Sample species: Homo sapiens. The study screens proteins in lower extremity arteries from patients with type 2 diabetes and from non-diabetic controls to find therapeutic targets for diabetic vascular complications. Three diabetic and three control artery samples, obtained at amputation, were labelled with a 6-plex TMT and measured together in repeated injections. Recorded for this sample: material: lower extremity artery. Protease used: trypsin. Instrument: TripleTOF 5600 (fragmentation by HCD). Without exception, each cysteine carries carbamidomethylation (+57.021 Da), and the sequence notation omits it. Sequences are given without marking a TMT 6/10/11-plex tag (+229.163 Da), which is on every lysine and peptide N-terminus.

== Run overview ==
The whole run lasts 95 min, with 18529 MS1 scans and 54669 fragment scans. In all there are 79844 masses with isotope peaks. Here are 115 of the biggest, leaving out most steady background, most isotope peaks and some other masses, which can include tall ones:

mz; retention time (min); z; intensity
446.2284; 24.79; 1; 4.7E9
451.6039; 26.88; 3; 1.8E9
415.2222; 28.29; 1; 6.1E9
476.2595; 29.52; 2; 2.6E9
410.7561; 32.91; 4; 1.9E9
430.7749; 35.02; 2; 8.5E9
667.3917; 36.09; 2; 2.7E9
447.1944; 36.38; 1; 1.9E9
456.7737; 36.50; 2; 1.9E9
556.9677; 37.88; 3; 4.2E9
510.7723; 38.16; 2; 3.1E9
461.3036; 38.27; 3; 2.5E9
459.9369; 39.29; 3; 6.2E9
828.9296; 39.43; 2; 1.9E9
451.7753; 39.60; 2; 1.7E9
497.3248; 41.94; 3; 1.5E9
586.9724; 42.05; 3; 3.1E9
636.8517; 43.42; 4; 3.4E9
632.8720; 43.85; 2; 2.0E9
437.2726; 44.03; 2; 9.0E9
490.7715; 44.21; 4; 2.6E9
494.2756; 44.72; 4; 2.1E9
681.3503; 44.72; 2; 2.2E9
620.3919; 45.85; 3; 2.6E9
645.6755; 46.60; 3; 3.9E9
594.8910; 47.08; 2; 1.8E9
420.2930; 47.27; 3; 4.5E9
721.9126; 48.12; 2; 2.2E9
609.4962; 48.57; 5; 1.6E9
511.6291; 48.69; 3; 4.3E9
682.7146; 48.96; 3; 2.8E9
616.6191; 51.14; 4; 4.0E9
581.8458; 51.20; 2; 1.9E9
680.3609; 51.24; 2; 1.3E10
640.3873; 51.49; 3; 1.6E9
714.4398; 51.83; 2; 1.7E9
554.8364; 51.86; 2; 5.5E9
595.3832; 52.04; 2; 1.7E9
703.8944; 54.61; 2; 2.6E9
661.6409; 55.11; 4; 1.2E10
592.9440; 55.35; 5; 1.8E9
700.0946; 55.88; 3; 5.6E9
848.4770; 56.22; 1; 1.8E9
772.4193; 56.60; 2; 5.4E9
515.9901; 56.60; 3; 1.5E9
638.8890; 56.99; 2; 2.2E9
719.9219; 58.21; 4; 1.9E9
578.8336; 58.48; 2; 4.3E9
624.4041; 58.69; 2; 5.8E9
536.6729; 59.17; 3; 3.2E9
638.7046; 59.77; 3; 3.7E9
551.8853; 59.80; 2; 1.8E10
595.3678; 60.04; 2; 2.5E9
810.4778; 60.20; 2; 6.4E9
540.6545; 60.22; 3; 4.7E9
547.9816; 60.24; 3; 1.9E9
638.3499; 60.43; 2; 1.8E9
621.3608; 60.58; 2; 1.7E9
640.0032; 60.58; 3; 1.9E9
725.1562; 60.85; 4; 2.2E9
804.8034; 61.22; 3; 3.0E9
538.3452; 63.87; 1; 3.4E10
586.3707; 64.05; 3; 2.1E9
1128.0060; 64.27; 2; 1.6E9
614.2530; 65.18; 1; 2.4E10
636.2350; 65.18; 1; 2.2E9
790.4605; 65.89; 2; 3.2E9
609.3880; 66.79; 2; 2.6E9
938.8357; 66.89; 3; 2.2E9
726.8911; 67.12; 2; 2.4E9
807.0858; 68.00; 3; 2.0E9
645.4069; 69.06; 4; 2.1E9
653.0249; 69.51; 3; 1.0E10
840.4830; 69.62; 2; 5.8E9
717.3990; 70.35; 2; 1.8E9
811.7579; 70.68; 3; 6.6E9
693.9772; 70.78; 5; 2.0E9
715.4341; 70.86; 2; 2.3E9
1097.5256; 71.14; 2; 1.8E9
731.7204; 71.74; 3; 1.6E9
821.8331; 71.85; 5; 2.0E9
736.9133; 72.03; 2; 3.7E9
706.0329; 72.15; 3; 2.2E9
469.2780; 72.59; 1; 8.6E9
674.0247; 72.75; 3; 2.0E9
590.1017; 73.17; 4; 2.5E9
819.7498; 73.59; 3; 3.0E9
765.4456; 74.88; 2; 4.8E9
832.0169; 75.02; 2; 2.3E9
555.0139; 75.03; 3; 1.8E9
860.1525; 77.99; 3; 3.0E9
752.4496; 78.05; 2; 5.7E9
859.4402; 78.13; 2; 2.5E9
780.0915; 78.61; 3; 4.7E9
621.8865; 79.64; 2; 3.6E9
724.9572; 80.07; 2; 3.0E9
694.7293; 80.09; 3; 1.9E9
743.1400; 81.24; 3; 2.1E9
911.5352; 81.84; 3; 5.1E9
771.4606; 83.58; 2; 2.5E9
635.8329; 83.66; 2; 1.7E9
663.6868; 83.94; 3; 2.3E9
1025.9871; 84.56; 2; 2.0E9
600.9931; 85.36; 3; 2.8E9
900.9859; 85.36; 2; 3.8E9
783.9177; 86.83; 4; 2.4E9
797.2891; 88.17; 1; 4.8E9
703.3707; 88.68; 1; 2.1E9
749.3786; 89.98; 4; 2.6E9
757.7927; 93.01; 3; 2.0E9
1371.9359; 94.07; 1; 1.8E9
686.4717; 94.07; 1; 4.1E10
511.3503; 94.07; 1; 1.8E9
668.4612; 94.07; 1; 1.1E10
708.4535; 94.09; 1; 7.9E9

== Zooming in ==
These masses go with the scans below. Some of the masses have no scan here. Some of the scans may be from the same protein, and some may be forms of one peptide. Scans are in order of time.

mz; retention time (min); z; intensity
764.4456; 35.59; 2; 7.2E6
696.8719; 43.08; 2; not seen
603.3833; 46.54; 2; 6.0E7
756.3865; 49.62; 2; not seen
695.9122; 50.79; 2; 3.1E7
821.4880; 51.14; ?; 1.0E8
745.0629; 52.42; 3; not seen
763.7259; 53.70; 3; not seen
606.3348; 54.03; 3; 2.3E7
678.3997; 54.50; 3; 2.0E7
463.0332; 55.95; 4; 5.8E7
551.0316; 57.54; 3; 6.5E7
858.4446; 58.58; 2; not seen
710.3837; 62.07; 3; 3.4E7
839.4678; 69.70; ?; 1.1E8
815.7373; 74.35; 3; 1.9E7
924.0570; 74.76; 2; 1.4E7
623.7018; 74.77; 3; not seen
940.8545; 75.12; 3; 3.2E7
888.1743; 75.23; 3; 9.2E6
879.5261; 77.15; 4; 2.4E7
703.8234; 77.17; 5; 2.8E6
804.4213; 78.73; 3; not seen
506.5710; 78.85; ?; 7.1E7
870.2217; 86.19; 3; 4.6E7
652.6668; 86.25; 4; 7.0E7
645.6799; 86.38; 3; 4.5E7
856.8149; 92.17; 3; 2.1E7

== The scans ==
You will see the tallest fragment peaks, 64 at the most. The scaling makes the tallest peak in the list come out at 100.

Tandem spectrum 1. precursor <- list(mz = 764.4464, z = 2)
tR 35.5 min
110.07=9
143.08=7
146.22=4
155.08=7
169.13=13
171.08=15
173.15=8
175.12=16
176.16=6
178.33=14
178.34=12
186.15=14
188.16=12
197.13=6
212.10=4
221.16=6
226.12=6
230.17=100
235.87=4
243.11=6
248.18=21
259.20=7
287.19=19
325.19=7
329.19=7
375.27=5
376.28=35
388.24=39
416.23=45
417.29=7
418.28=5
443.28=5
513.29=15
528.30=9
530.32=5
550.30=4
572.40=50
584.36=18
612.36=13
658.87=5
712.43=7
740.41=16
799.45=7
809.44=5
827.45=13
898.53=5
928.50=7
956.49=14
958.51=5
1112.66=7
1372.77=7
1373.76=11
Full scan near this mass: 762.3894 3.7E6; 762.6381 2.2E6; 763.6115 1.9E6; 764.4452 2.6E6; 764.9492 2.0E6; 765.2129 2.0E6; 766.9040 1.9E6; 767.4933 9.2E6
Suggested sequence: GEPVQSEPVK (confidence 0.99)
Protein: Titin (TTN, Q8WZ42)
Peak annotations: 230.17 [tag ion]; 572.40 [y3]; 416.23 [b2]; 388.24 [a2]; 376.28 [y1]; 287.19 [b1]; 584.36 [a4]; 740.41 [b5]; 513.29 [b3]; 956.49 [b7]; 827.45 [b6]; 169.13 [internal-PV-CO]; 612.36 [b4]; 712.43 [a5]; 325.19 [internal-PVQ]; 259.20 [a1]; 799.45 [a6]; 928.50 [a7]; 1112.66 [y8]; 197.13 [internal-PV]; 809.44 [b6-H2O]

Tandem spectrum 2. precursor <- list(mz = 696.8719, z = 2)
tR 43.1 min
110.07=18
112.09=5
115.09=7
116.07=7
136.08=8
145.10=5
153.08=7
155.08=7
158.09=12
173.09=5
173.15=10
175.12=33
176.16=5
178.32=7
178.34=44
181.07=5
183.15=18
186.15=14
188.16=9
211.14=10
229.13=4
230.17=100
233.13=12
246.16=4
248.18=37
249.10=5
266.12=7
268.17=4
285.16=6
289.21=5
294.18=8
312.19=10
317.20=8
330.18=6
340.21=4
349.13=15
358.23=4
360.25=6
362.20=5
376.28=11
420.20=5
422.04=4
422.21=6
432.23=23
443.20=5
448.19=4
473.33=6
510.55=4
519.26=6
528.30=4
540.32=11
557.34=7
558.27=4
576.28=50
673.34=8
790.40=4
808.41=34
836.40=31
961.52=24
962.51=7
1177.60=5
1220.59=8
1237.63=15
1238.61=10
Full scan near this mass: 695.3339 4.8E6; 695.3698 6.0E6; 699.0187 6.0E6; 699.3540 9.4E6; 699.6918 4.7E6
Suggested sequence: SDSGPYPLTAR (confidence 0.99)
Protein: Titin (TTN, Q8WZ42)
Peak annotations: 230.17 [tag ion]; 576.28 [b4]; 808.41 [a6]; 175.12 [y1]; 836.40 [b6]; 961.52 [y9]; 432.23 [b2]; 158.09 [y1-NH3]; 540.32 [y5-NH3]; 312.19 [internal-PLT]; 294.18 [internal-PLT-H2O]; 317.20 [b1]; 673.34 [b5]; 136.08 [immonium Y]; 557.34 [y5]; 330.18 [y3-NH3]; 519.26 [b3]; 289.21 [a1]; 112.09 [immonium R-NH3]; 558.27 [b4-H2O]; 246.16 [y2]; 229.13 [y2-NH3]

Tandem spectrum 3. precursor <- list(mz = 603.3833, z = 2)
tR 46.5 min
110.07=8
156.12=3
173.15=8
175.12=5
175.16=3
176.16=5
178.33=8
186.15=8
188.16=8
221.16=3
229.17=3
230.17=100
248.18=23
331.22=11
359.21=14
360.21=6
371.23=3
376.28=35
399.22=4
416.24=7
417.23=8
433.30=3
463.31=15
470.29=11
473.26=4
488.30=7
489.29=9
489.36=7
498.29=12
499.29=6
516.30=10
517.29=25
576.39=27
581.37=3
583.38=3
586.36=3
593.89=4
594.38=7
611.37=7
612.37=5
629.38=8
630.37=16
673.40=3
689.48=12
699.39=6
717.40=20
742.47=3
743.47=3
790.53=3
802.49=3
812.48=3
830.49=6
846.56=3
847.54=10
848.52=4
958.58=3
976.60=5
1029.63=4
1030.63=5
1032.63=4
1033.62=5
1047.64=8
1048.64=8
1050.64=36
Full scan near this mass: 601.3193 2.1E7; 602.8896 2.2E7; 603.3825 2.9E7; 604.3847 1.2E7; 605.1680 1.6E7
Suggested sequence: EGTISIK (confidence 0.99)
Protein: Titin (TTN, Q8WZ42)
Peak annotations: 230.17 [tag ion]; 376.28 [y1]; 576.39 [y3]; 517.29 [b3]; 717.40 [b5]; 630.37 [b4]; 359.21 [b1]; 689.48 [y4]; 331.22 [a1]; 847.54 [y6]; 489.29 [a3]; 489.36 [y2]; 416.24 [b2]; 594.38 [precursor-H2O++]; 830.49 [b6]; 699.39 [b5-H2O]; 812.48 [b6-H2O]; 802.49 [a6]; 790.53 [y5]

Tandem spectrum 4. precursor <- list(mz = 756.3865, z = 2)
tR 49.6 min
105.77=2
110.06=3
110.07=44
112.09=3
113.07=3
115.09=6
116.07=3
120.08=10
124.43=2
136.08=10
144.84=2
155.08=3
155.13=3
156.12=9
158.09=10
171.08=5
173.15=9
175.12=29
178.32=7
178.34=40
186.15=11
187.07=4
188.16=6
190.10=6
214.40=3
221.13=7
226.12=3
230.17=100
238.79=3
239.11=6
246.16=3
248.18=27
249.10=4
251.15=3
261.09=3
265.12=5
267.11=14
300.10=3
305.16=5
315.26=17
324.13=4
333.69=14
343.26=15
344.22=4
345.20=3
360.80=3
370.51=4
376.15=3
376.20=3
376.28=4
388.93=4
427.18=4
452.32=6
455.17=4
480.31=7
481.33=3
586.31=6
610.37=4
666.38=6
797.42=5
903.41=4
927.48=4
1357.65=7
Suggested sequence: LHEGMEYTFR (confidence 0.90)
Protein: Titin (TTN, Q8WZ42)
Peak annotations: 230.17 [tag ion]; 110.07 [immonium H]; 175.12 [y1]; 315.26 [a1]; 343.26 [b1]; 120.08 [immonium F]; 136.08 [immonium Y]; 158.09 [y1-NH3]; 480.31 [b2]; 586.31 [y4]; 666.38 [b4]; 452.32 [a2]; 797.42 [b5]; 305.16 [y2-NH3]; 903.41 [y7]; 324.13 [internal-HEG]; 455.17 [internal-HEGM]; 112.09 [immonium R-NH3]

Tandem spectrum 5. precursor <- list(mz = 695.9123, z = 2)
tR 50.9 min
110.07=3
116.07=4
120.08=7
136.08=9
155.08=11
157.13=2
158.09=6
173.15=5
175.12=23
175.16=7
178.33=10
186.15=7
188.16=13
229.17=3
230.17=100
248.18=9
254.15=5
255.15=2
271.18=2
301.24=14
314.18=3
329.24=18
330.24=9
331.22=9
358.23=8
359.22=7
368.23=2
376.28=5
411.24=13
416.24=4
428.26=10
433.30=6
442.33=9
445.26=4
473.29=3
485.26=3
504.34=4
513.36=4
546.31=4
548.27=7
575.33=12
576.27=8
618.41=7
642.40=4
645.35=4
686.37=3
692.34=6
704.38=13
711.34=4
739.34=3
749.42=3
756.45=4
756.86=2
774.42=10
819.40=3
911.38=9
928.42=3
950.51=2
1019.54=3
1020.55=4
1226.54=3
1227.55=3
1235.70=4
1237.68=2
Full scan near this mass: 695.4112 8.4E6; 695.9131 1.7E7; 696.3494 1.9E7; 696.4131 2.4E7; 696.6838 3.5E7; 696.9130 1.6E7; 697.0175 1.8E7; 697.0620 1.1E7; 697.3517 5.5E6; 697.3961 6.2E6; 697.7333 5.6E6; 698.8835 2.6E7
Suggested sequence: VIAENMAGK (confidence 0.90)
Protein: Titin (TTN, Q8WZ42)
Peak annotations: 230.17 [tag ion]; 329.24 [b1]; 301.24 [a1]; 442.33 [b2]; 433.30 [y2]; 376.28 [y1]; 756.45 [b5]; 513.36 [b3]; 642.40 [b4]; 504.34 [y3]; 749.42 [y5]

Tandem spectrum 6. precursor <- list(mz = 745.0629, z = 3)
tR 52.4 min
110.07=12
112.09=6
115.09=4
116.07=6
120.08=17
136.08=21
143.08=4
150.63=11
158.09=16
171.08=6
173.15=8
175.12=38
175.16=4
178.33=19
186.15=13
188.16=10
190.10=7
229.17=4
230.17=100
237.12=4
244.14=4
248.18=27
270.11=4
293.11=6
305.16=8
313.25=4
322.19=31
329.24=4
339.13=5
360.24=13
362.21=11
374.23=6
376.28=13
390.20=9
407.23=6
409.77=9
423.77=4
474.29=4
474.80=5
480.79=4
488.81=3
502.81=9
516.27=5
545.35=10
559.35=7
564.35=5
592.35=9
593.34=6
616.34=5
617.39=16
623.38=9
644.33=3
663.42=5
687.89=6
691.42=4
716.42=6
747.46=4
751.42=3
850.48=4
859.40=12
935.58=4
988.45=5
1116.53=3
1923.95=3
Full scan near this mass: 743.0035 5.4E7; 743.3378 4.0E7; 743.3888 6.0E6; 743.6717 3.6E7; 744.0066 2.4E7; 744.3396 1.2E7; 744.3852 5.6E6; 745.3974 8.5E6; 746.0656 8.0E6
Suggested sequence: CKVTGLQEGSTYEFR (confidence 0.99)
Protein: Titin (TTN, Q8WZ42)
Peak annotations: 230.17 [tag ion]; 175.12 [y1]; 322.19 [y2]; 136.08 [immonium Y]; 120.08 [immonium F]; 158.09 [y1-NH3]; 859.40 [y7]; 362.21 [a1]; 502.81 [b5++]; 390.20 [b1]; 623.38 [b7++]; 305.16 [y2-NH3]; 559.35 [b6++]; 374.23 [b2++]; 112.09 [immonium R-NH3]; 687.89 [b8++]; 988.45 [y8]; 474.29 [b4++]; 747.46 [b2]; 423.77 [b3++]; 751.42 [b10-NH3++]

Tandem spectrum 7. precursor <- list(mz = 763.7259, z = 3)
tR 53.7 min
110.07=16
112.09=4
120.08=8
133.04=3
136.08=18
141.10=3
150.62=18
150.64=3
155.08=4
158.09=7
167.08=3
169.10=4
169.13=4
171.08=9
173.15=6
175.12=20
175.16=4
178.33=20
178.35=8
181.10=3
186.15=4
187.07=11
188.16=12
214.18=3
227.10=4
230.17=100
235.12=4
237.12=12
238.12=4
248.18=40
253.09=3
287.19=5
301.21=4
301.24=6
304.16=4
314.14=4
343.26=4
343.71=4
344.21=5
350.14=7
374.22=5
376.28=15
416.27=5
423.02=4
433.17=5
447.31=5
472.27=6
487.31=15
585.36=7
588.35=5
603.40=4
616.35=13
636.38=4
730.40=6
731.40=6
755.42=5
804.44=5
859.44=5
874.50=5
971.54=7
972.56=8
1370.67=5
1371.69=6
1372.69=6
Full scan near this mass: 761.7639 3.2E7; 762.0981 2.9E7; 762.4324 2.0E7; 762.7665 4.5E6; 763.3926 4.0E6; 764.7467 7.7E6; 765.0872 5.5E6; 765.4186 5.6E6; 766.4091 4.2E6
Suggested sequence: VSAENENGEGTPSEITVVAR selected as M+1 (confidence 0.85)
Protein: Titin (TTN, Q8WZ42)
Peak annotations: 230.17 [tag ion]; 175.12 [y1]; 487.31 [b3]; 616.35 [b4]; 158.09 [y1-NH3]; 971.54 [y9]; 731.40 [b5 M+1]; 730.40 [b5]; 301.24 [a1]; 859.44 [b6]; 874.50 [y8]; 416.27 [b2]; 112.09 [immonium R-NH3]

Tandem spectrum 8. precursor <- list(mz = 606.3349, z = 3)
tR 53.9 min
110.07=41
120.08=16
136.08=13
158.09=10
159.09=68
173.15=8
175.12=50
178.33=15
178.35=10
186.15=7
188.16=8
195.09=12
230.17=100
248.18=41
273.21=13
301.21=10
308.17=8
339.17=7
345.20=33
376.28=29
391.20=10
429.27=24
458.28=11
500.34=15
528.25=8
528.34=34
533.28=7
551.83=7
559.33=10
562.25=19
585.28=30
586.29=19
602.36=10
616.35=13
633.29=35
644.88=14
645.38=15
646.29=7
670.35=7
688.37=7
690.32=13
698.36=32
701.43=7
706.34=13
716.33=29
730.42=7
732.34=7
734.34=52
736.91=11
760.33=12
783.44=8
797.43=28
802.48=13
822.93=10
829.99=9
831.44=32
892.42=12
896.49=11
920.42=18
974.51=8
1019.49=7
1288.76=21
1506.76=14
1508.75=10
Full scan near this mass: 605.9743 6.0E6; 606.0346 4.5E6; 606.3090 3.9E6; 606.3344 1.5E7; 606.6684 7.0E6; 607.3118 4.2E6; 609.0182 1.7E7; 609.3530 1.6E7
Suggested sequence: DLTEGKEYTFR (confidence 0.99)
Protein: Titin (TTN, Q8WZ42)
Peak annotations: 230.17 [tag ion]; 175.12 [y1]; 345.20 [b1]; 120.08 [immonium F]; 136.08 [immonium Y]; 616.35 [b7++]; 736.91 [y10++]; 458.28 [b2]; 158.09 [y1-NH3]; 559.33 [b3]; 551.83 [b6++]; 688.37 [b4]
Probable second peptide in the scan: DCGATWVVLGHSER/3 at m/z 605.97, with 391.20 [y3]; 528.25 [y4]; 562.25 [b3]; 585.28 [y5]; 633.29 [b4]; 698.36 [y6]; 734.34 [b5]; 797.43 [y7]; 896.49 [y8]; 920.42 [b6]

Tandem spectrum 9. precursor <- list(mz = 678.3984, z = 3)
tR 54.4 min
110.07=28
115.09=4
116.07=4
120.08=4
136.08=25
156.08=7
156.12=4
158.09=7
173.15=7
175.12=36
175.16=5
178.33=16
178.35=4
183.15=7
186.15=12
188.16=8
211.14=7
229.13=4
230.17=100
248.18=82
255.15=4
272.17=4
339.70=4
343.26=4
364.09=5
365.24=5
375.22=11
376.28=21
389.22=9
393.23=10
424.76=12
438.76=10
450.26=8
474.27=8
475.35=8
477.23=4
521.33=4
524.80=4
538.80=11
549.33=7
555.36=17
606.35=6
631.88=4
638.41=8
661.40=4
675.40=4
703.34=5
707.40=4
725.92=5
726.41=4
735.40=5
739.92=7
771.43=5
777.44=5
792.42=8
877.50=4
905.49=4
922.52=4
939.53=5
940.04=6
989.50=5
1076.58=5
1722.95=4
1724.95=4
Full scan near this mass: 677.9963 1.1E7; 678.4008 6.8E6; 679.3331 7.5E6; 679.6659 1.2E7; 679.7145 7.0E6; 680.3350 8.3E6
Suggested sequence: YGVGEGLKSEPIVAR (confidence 0.99)
Protein: Titin (TTN, Q8WZ42)
Peak annotations: 230.17 [tag ion]; 175.12 [y1]; 136.08 [immonium Y]; 555.36 [y5]; 393.23 [b1]; 450.26 [b2]; 792.42 [b6]; 158.09 [y1-NH3]; 549.33 [b3]; 739.92 [b10++]; 606.35 [b4]; 735.40 [b5]; 365.24 [a1]; 771.43 [y7]; 631.88 [b8++]; 521.33 [a3]; 905.49 [b7]; 877.50 [a7]; 707.40 [a5]; 675.40 [b9++]; 229.13 [y2-NH3]

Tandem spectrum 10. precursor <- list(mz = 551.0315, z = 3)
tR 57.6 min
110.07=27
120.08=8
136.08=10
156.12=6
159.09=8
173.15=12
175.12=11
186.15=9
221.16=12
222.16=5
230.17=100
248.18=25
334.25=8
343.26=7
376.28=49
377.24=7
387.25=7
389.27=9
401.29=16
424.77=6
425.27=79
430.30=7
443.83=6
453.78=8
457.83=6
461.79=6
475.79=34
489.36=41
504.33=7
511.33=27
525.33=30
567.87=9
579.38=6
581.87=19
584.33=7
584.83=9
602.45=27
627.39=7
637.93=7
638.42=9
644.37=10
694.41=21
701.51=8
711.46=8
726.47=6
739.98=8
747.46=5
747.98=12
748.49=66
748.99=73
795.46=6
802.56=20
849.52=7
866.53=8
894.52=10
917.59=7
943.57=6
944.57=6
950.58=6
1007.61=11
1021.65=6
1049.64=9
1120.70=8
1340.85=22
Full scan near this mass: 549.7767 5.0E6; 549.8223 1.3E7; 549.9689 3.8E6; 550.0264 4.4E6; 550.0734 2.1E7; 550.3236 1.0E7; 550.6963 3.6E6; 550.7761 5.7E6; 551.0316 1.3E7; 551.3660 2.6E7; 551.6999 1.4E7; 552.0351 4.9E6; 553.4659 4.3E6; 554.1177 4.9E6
Suggested sequence: FKDTVILK (confidence 0.99)
Protein: Titin (TTN, Q8WZ42)
Peak annotations: 230.17 [tag ion]; 425.27 [b3++]; 376.28 [y1]; 489.36 [y2]; 475.79 [b4++]; 525.33 [b5++]; 602.45 [y3]; 802.56 [y5]; 581.87 [b6++]; 1049.64 [b5]; 120.08 [immonium F]; 701.51 [y4]; 849.52 [b3]; 377.24 [b1]; 637.93 [y7++]; 917.59 [y6]; 950.58 [b4]; 1021.65 [a5]

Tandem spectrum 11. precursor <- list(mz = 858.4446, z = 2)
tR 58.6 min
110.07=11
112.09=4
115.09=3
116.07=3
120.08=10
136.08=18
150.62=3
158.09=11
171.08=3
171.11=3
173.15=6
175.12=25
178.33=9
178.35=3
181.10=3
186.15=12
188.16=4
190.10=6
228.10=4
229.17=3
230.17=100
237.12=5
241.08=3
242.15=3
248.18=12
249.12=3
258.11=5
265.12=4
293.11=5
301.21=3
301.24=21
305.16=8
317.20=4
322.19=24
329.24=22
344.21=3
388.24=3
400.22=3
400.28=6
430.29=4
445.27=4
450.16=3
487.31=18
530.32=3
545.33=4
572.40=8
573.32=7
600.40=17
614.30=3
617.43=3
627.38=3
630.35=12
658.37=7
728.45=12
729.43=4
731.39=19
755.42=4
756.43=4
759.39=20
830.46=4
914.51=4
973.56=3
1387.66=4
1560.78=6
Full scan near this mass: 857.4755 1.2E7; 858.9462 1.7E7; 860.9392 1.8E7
Suggested sequence: VTGLQEGSTYEFR (confidence 0.99)
Protein: Titin (TTN, Q8WZ42)
Peak annotations: 230.17 [tag ion]; 175.12 [y1]; 322.19 [y2]; 329.24 [b1]; 301.24 [a1]; 487.31 [b3]; 136.08 [immonium Y]; 600.40 [b4]; 728.45 [b5]; 158.09 [y1-NH3]; 120.08 [immonium F]; 305.16 [y2-NH3]; 572.40 [a4]; 914.51 [b7]; 1387.66 [y12]; 430.29 [b2]; 112.09 [immonium R-NH3]; 614.30 [y4]; 400.22 [internal-TGLQ]

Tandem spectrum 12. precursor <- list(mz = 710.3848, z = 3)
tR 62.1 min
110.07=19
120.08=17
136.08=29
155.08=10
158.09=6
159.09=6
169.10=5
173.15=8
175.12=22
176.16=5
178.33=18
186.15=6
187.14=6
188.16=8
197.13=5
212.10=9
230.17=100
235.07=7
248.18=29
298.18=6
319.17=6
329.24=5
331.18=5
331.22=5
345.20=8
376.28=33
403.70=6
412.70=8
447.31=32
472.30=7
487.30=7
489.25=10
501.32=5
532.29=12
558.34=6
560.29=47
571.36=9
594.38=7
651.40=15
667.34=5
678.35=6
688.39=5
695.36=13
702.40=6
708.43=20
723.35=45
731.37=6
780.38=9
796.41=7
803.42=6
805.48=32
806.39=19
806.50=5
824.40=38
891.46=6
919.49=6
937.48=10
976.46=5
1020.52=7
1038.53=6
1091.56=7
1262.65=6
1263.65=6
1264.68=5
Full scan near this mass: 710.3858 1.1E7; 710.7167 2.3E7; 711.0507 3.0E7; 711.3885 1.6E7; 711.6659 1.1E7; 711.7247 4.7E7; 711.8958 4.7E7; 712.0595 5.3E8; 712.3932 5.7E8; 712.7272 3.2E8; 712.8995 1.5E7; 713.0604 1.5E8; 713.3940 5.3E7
Suggested sequence: DSGAYTLTATNPGGFAK (confidence 0.99)
Protein: Titin (TTN, Q8WZ42)
Peak annotations: 230.17 [tag ion]; 560.29 [b4]; 723.35 [b5]; 824.40 [b6]; 376.28 [y1]; 805.48 [y6]; 447.31 [y2]; 136.08 [immonium Y]; 708.43 [y5]; 806.39 [b6-H2O]; 120.08 [immonium F]; 651.40 [y4]; 695.36 [a5]; 532.29 [a4]; 489.25 [b3]; 937.48 [b7]; 155.08 [internal-PG]; 212.10 [internal-NP]; 345.20 [b1]; 1020.52 [b8-H2O]; 796.41 [a6]; 594.38 [y3]; 1091.56 [b9-H2O]; 1038.53 [b8]

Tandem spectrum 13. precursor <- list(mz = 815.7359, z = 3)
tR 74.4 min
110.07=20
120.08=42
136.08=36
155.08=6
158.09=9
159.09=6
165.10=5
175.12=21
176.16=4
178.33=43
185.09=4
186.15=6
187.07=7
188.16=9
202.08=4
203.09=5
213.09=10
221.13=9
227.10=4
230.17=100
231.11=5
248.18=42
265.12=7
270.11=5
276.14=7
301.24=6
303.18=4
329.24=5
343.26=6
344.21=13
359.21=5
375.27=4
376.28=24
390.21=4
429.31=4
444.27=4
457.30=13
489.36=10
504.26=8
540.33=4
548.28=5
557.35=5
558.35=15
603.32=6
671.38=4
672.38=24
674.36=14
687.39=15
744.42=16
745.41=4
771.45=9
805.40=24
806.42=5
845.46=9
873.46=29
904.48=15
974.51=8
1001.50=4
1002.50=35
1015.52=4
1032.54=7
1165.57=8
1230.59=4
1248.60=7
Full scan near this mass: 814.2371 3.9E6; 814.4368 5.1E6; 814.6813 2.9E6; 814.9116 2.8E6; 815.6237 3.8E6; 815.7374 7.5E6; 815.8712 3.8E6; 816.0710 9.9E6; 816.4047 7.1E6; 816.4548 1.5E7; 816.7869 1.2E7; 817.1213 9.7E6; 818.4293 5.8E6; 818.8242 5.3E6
Suggested sequence: NLTEGEEYTFQVMAVNSAGR (confidence 0.99)
Protein: Titin (TTN, Q8WZ42)
Peak annotations: 230.17 [tag ion]; 120.08 [immonium F]; 136.08 [immonium Y]; 1002.50 [b7]; 873.46 [b6]; 805.40 [y8]; 175.12 [y1]; 744.42 [b5]; 687.39 [b4]; 558.35 [b3]; 904.48 [y9]; 674.36 [y7]; 457.30 [b2]; 344.21 [b1]; 845.46 [a6]; 158.09 [y1-NH3]; 1165.57 [b8]; 504.26 [y5]; 1248.60 [b9-H2O]; 276.14 [internal-FQ]; 265.12 [internal-YT]; 187.07 [internal-EG]; 1032.54 [y10]; 603.32 [y6]; 203.09 [internal-MA]; 429.31 [a2]; 303.18 [y3]; 390.21 [y4]; 540.33 [b3-H2O]; 202.08 [internal-NS]; 1015.52 [y10-NH3]

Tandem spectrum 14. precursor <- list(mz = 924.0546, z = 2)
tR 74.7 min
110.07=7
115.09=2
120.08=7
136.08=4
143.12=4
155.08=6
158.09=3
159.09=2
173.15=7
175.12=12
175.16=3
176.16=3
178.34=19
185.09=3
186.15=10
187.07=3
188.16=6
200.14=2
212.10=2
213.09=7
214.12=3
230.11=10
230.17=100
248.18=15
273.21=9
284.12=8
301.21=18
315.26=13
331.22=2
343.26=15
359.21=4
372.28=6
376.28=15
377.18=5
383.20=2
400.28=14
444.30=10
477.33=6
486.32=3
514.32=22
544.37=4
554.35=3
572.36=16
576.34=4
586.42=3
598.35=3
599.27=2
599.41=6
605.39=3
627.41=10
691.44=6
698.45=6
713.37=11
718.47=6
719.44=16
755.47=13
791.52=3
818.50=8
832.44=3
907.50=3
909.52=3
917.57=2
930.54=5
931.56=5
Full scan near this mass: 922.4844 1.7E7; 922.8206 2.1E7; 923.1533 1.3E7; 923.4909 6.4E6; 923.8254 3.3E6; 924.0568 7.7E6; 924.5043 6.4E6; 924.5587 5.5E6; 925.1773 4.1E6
Suggested sequence: ITQFVVPDLQTK (confidence 0.99)
Protein: Titin (TTN, Q8WZ42)
Peak annotations: 230.17 [tag ion]; 572.36 [b3]; 719.44 [b4]; 343.26 [b1]; 376.28 [y1]; 315.26 [a1]; 444.30 [b2]; 818.50 [b5]; 120.08 [immonium F]; 691.44 [a4]; 477.33 [y2]; 718.47 [y4]; 930.54 [y6]; 377.18 [internal-TQF]; 544.37 [a3]; 554.35 [b3-H2O]; 605.39 [y3]; 917.57 [b6]
Probable second peptide in the scan: AVNIAGIGEPGEVTDVIEMKDR/3 at m/z 924.51, with 175.12 [y1]; 400.28 [b2]; 514.32 [b3]; 627.41 [b4]; 698.45 [b5]; 755.47 [b6]

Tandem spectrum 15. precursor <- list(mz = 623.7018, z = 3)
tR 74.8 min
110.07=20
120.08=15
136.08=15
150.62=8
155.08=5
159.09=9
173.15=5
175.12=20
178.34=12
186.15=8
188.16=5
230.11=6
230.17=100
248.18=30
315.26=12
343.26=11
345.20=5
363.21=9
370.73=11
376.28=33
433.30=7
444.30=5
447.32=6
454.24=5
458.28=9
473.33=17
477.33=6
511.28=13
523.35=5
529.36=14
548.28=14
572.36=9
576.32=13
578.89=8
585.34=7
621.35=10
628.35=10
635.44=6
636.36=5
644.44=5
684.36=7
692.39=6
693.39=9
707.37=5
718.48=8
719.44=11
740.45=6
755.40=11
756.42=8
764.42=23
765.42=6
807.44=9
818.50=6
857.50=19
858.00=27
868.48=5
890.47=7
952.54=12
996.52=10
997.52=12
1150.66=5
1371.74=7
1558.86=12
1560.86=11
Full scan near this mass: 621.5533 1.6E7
Against scan 14, this peptide measures about 21.99 Da heavier. Recurring here: scan 14's b1, b2, b3, b4, b5, y1, y2 and y4. Moved by the same mass: that scan's y6 to 952.54.
Suggested sequence: ITQFVVPDLQTK with a sodium ion in place of a proton (+21.982 Da); the site is not settled (confidence 0.90)
Protein: Titin (TTN, Q8WZ42)
Peak annotations: 230.17 [tag ion]; 376.28 [y1]; 120.08 [immonium F]; 315.26 [a1]; 952.54 [y6]; 719.44 [b4]; 343.26 [b1]; 755.40 [y11-NH3++]; 572.36 [b3]; 718.48 [y4]; 477.33 [y2]; 818.50 [b5]; 1150.66 [y8]; 444.30 [b2]

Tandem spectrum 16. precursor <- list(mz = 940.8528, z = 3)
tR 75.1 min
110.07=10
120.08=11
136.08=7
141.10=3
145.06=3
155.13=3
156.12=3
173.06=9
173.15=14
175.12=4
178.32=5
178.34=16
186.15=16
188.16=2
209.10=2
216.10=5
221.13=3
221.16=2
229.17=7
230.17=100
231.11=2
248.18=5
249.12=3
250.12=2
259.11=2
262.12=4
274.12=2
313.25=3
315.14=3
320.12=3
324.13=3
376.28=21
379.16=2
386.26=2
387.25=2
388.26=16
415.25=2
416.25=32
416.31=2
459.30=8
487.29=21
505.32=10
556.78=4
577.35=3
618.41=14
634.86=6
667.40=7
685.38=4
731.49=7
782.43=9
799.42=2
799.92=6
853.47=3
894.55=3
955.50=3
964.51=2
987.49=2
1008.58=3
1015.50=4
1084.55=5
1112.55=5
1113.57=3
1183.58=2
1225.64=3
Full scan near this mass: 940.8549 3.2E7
Suggested sequence: WAPPKDDGGSEITNYILEK (confidence 0.99)
Protein: Titin (TTN, Q8WZ42)
Peak annotations: 230.17 [tag ion]; 416.25 [b1]; 487.29 [b2]; 376.28 [y1]; 388.26 [a1]; 618.41 [y3]; 505.32 [y2]; 782.43 [internal-PPKDD]; 459.30 [a2]; 667.40 [internal-PPKD]; 136.08 [immonium Y]; 731.49 [y4]; 634.86 [b7++]; 799.92 [b11++]; 685.38 [internal-PKDD]; 577.35 [b6++]; 955.50 [b14-NH3++]; 894.55 [y5]; 799.42 [internal-PKDDGG]; 379.16 [internal-TNY]

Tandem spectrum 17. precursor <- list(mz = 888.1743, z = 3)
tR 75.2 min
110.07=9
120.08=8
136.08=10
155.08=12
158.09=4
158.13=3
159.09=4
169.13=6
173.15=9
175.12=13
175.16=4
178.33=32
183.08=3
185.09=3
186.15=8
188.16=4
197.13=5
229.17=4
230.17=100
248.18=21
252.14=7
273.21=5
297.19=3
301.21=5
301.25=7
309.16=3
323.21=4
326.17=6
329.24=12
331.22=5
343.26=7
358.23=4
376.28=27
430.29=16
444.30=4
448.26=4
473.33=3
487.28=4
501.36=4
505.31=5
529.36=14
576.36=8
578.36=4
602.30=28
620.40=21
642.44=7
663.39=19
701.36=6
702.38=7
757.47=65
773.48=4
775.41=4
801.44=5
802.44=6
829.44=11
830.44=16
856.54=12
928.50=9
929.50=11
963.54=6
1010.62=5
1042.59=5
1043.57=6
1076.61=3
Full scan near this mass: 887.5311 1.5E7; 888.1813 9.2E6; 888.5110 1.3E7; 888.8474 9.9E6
Suggested sequence: VTVLDVPGPPGPVEISNVSAEK (confidence 0.99)
Protein: Titin (TTN, Q8WZ42)
Peak annotations: 230.17 [tag ion]; 757.47 [b5]; 376.28 [y1]; 663.39 [y4]; 430.29 [b2]; 529.36 [b3]; 856.54 [b6]; 329.24 [b1]; 576.36 [y3]; 252.14 [internal-PGP]; 301.25 [a1]; 642.44 [b4]; 963.54 [y7]; 326.17 [internal-PVE]; 1010.62 [b8]; 448.26 [internal-PPGPV]; 501.36 [a3]; 309.16 [internal-GPPG]
Probable second peptide in the scan: AGEDVQVLIPFK/2 at m/z 887.53, with 602.30 [b4]; 620.40 [y3]; 829.44 [b6]; 928.50 [b7]

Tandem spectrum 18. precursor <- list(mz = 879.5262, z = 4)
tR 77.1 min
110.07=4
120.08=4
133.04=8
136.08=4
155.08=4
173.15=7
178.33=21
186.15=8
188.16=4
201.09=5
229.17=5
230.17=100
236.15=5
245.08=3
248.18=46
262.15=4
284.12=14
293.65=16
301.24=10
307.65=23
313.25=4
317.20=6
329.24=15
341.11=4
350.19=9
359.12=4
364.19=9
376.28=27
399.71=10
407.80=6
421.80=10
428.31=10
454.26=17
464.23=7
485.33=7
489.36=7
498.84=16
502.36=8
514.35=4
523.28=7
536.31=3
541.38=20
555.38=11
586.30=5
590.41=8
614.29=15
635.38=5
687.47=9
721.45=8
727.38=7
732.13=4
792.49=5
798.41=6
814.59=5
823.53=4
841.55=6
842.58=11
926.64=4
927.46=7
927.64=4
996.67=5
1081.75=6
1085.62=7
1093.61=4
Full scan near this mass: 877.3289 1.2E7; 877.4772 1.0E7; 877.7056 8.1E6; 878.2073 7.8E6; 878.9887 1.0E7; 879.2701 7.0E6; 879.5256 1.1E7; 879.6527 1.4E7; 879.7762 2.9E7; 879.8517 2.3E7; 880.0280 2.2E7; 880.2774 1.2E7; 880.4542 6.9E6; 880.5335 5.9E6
Suggested sequence: VVGKPGIPTGPIKFDEVTAEAMTLK (confidence 0.99)
Protein: Titin (TTN, Q8WZ42)
Peak annotations: 230.17 [tag ion]; 376.28 [y1]; 498.84 [b6++]; 329.24 [b1]; 555.38 [b7++]; 842.58 [b4]; 421.80 [b4++]; 301.24 [a1]; 428.31 [b2]; 590.41 [y3]; 721.45 [y4]; 489.36 [y2]; 485.33 [b3]; 792.49 [y5]; 814.59 [a4]; 996.67 [b6]; 1093.61 [y8]; 514.35 [internal-VGK]; 120.08 [immonium F]; 823.53 [internal-PTGPIK]; 732.13 [b15+++]

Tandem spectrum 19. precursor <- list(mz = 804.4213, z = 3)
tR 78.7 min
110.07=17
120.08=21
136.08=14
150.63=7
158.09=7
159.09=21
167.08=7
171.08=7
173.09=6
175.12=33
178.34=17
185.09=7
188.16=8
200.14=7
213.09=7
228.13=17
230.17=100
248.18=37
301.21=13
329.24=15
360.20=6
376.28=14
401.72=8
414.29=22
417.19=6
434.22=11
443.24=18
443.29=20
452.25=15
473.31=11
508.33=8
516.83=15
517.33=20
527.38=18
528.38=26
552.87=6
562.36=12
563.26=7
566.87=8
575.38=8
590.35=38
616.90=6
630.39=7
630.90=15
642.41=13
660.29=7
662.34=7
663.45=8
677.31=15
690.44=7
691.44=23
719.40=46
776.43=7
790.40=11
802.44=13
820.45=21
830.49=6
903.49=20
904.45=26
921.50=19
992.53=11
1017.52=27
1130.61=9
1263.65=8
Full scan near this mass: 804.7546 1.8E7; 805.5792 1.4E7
Suggested sequence: VNFETTATSTILNINECVR (confidence 0.99)
Protein: Titin (TTN, Q8WZ42)
Peak annotations: 230.17 [tag ion]; 719.40 [b4]; 590.35 [b3]; 175.12 [y1]; 1017.52 [y8]; 904.45 [y7]; 820.45 [b5]; 120.08 [immonium F]; 903.49 [b6-H2O]; 443.29 [b2]; 921.50 [b6]; 228.13 [internal-LN]; 677.31 [y5]; 329.24 [b1]; 802.44 [b5-H2O]; 562.36 [a3]; 790.40 [y6]; 434.22 [y3]; 992.53 [b7]; 1130.61 [y9]; 1263.65 [b10-H2O]; 200.14 [internal-LN-CO]; 563.26 [y4]; 660.29 [y5-NH3]; 158.09 [y1-NH3]; 417.19 [y3-NH3]; 173.09 [internal-TA]

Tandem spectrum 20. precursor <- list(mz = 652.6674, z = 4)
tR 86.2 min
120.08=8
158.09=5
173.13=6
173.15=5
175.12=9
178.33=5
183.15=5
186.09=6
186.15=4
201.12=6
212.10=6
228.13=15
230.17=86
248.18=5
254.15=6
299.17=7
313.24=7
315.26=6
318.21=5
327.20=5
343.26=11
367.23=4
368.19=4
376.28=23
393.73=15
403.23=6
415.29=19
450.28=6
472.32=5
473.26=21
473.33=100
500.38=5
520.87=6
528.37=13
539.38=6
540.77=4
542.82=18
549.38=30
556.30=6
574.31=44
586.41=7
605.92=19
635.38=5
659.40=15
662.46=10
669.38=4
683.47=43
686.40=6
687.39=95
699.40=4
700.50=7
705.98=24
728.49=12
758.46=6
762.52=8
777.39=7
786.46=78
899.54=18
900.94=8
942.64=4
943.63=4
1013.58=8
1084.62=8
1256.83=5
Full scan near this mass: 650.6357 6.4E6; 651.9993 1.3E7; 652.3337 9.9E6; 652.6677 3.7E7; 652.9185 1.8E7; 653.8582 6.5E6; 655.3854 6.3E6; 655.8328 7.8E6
Suggested sequence: AGDTIVLNAISILGKPLPK (confidence 0.99)
Protein: Titin (TTN, Q8WZ42)
Peak annotations: 473.33 [y2]; 687.39 [b5]; 230.17 [tag ion]; 786.46 [b6]; 574.31 [b4]; 683.47 [y4]; 549.38 [y6++]; 705.98 [y9++]; 376.28 [y1]; 473.26 [b3]; 605.92 [y7++]; 415.29 [internal-GK]; 899.54 [b7]; 659.40 [a5]; 228.13 [internal-LN]; 528.37 [internal-LGK]; 662.46 [y8++]; 1013.58 [b8]; 762.52 [y10++]; 1084.62 [b9]; 299.17 [internal-LNA]; 586.41 [y3]; 186.09 [internal-NA]; 758.46 [a6]; 173.13 [internal-IS-CO]; 556.30 [b4-H2O]; 520.87 [y5++]; 201.12 [internal-IS]; 158.09 [internal-NA-CO]; 327.20 [internal-VLN]; 669.38 [b5-H2O]

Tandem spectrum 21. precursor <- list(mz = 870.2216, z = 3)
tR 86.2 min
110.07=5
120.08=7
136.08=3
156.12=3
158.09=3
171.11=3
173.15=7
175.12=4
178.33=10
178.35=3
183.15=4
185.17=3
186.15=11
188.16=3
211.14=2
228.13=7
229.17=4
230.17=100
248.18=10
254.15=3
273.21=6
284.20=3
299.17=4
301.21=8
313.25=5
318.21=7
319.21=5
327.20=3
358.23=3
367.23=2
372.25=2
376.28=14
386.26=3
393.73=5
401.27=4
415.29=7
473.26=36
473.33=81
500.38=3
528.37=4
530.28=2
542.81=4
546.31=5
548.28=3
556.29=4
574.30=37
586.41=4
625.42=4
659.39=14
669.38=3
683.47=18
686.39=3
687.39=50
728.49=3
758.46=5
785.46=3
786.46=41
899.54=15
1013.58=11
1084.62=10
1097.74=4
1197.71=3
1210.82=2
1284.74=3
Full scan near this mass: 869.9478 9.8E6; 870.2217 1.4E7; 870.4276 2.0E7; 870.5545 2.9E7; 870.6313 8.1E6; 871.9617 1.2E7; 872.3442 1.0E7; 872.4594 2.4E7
Suggested sequence: AGDTIVLNAISILGKPLPK selected as M+1 (confidence 0.99)
Protein: Titin (TTN, Q8WZ42)
Peak annotations: 230.17 [tag ion]; 473.33 [y2]; 687.39 [b5]; 786.46 [b6]; 574.30 [b4]; 473.26 [b3]; 683.47 [y4]; 899.54 [b7]; 376.28 [y1]; 659.39 [a5]; 1013.58 [b8]; 1084.62 [b9]; 301.21 [b1]; 415.29 [internal-GK]; 228.13 [internal-LN]; 273.21 [a1]; 758.46 [a6]; 546.31 [a4]; 556.29 [b4-H2O]; 183.15 [internal-PL-CO]; 625.42 [internal-LGKP]; 299.17 [internal-LNA]; 1097.74 [y6]; 586.41 [y3]; 284.20 [internal-ILG]; 171.11 [internal-LG]; 358.23 [b2]; 669.38 [b5-H2O]; 1197.71 [b10]; 327.20 [internal-VLN]; 1284.74 [b11]; 211.14 [internal-PL]

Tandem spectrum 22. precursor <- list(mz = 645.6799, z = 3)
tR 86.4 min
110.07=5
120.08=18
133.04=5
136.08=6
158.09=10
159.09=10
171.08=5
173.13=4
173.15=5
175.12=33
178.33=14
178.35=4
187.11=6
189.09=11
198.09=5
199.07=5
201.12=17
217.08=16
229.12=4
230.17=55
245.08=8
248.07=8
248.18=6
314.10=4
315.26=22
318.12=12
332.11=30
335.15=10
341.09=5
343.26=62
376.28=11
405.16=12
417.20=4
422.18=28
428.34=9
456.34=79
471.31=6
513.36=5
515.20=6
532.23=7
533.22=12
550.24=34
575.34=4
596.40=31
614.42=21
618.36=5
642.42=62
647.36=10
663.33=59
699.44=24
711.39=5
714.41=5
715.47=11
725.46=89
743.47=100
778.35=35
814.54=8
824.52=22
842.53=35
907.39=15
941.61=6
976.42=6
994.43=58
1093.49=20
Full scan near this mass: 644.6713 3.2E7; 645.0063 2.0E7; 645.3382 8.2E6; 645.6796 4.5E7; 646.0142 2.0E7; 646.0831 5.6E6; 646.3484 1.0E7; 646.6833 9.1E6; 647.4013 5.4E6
Suggested sequence: LLWTVVSEDIQSCR (confidence 0.99)
Protein: Titin (TTN, Q8WZ42)
Peak annotations: 743.47 [b4]; 725.46 [b4-H2O]; 456.34 [b2]; 343.26 [b1]; 642.42 [b3]; 663.33 [y5]; 994.43 [y8]; 230.17 [tag ion]; 778.35 [y6]; 842.53 [b5]; 550.24 [y4]; 175.12 [y1]; 332.11 [internal-SED]; 422.18 [y3]; 315.26 [a1]; 824.52 [b5-H2O]; 1093.49 [y9]; 201.12 [internal-TV]; 217.08 [internal-SE]; 907.39 [y7]; 318.12 [y2-NH3]; 405.16 [y3-NH3]; 533.22 [y4-NH3]; 715.47 [a4]; 189.09 [internal-SE-CO]; 335.15 [y2]; 158.09 [y1-NH3]; 159.09 [immonium W]; 428.34 [a2]; 245.08 [internal-ED]; 814.54 [a5]; 248.07 [internal-SC]; 532.23 [y4-H2O]; 187.11 [internal-VS]; 941.61 [b6]; 976.42 [y8-H2O]; 199.07 [internal-SE-H2O]; 133.04 [immonium C(cam)]; 229.12 [internal-DI]; 173.13 [internal-TV-CO]; 314.10 [internal-SED-H2O]

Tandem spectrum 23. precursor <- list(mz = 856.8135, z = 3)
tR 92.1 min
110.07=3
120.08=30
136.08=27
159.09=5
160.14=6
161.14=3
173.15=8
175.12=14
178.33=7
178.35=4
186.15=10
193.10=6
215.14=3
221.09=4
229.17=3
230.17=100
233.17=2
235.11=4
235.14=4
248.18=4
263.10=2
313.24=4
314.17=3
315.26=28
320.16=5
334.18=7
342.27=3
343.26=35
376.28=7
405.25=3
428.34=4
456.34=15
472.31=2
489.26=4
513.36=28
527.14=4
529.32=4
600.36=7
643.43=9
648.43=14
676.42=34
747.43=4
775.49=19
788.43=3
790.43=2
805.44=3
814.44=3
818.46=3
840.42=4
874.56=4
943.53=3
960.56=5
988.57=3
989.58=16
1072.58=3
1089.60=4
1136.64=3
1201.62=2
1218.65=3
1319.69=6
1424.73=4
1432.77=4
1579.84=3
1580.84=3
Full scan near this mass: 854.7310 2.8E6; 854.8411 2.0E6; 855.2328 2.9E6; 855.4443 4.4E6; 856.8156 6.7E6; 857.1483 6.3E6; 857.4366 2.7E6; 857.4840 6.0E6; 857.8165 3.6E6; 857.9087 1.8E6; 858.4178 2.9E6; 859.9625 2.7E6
Suggested sequence: IIGYVVDFLTEENKWQR (confidence 0.99)
Protein: Titin (TTN, Q8WZ42)
Peak annotations: 230.17 [tag ion]; 343.26 [b1]; 676.42 [b4]; 120.08 [immonium F]; 513.36 [b3]; 315.26 [a1]; 136.08 [immonium Y]; 775.49 [b5]; 989.58 [b7]; 456.34 [b2]; 175.12 [y1]; 648.43 [a4]; 334.18 [internal-IGY]; 1319.69 [y8]; 193.10 [internal-GY-CO]; 960.56 [y5]; 159.09 [immonium W]; 320.16 [internal-GYV]; 874.56 [b6]; 235.11 [internal-DF-CO]; 489.26 [y3]; 221.09 [internal-GY]; 428.34 [a2]; 1089.60 [y6]; 1432.77 [y9]; 1580.84 [y10 M+1]; 314.17 [internal-VVD]; 943.53 [y5-NH3]; 1218.65 [y7]; 1579.84 [y10]; 215.14 [internal-LT]; 1072.58 [y6-NH3]; 1136.64 [b8]; 790.43 [y10++]; 263.10 [internal-DF]; 472.31 [internal-NK]; 1201.62 [y7-NH3]
Probable second peptide in the scan: EVAAFAQFGSDLDAATQQLLSR/3 at m/z 856.45, with 529.32 [b3]; 600.36 [b4]; 747.43 [b5]; 818.46 [b6]

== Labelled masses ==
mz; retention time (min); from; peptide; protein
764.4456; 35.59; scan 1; GEPVQSEPVK; TTN
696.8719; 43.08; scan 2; SDSGPYPLTAR; TTN
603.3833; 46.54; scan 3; EGTISIK; TTN
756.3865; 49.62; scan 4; LHEGMEYTFR; TTN
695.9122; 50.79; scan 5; VIAENMAGK; TTN
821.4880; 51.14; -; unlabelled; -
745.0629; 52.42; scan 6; CKVTGLQEGSTYEFR; TTN
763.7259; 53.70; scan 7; VSAENENGEGTPSEITVVAR selected as M+1; TTN
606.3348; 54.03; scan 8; DLTEGKEYTFR; TTN
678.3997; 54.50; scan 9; YGVGEGLKSEPIVAR; TTN
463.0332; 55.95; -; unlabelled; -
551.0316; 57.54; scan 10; FKDTVILK; TTN
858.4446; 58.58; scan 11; VTGLQEGSTYEFR; TTN
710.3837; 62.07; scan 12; DSGAYTLTATNPGGFAK; TTN
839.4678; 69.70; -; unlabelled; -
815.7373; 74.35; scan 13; NLTEGEEYTFQVMAVNSAGR; TTN
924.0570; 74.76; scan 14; ITQFVVPDLQTK; TTN
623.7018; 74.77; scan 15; ITQFVVPDLQTK, carrying a sodium ion in place of a proton (+21.982 Da) at an undetermined site; TTN
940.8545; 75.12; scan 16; WAPPKDDGGSEITNYILEK; TTN
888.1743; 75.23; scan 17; VTVLDVPGPPGPVEISNVSAEK; TTN
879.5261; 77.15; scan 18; VVGKPGIPTGPIKFDEVTAEAMTLK; TTN
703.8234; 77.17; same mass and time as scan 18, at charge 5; VVGKPGIPTGPIKFDEVTAEAMTLK; TTN
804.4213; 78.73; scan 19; VNFETTATSTILNINECVR; TTN
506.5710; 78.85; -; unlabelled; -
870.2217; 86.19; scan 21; AGDTIVLNAISILGKPLPK selected as M+1; TTN
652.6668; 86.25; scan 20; AGDTIVLNAISILGKPLPK; TTN
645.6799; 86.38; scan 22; LLWTVVSEDIQSCR; TTN
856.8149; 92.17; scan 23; IIGYVVDFLTEENKWQR; TTN

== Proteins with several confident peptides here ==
- Scans 1, 2, 3, 4, 5, 6, 7, 8, 9, 10, 11, 12, 13, 14, 15, 16, 17, 18, 19, 20, 21, 22 and 23: 21 peptides of Titin (TTN, Q8WZ42). These scans cover residues 20842-20858, 20871-20901, 20992-21042, 21067-21076, 21083-21097, 21319-21337, 21394-21415, 21444-21457, 21482-21491, 21558-21572, 21657-21668, 21953-21972, 22039-22068, 22260-22268, 22394-22401 and 22455-22471 of its 34350 residues.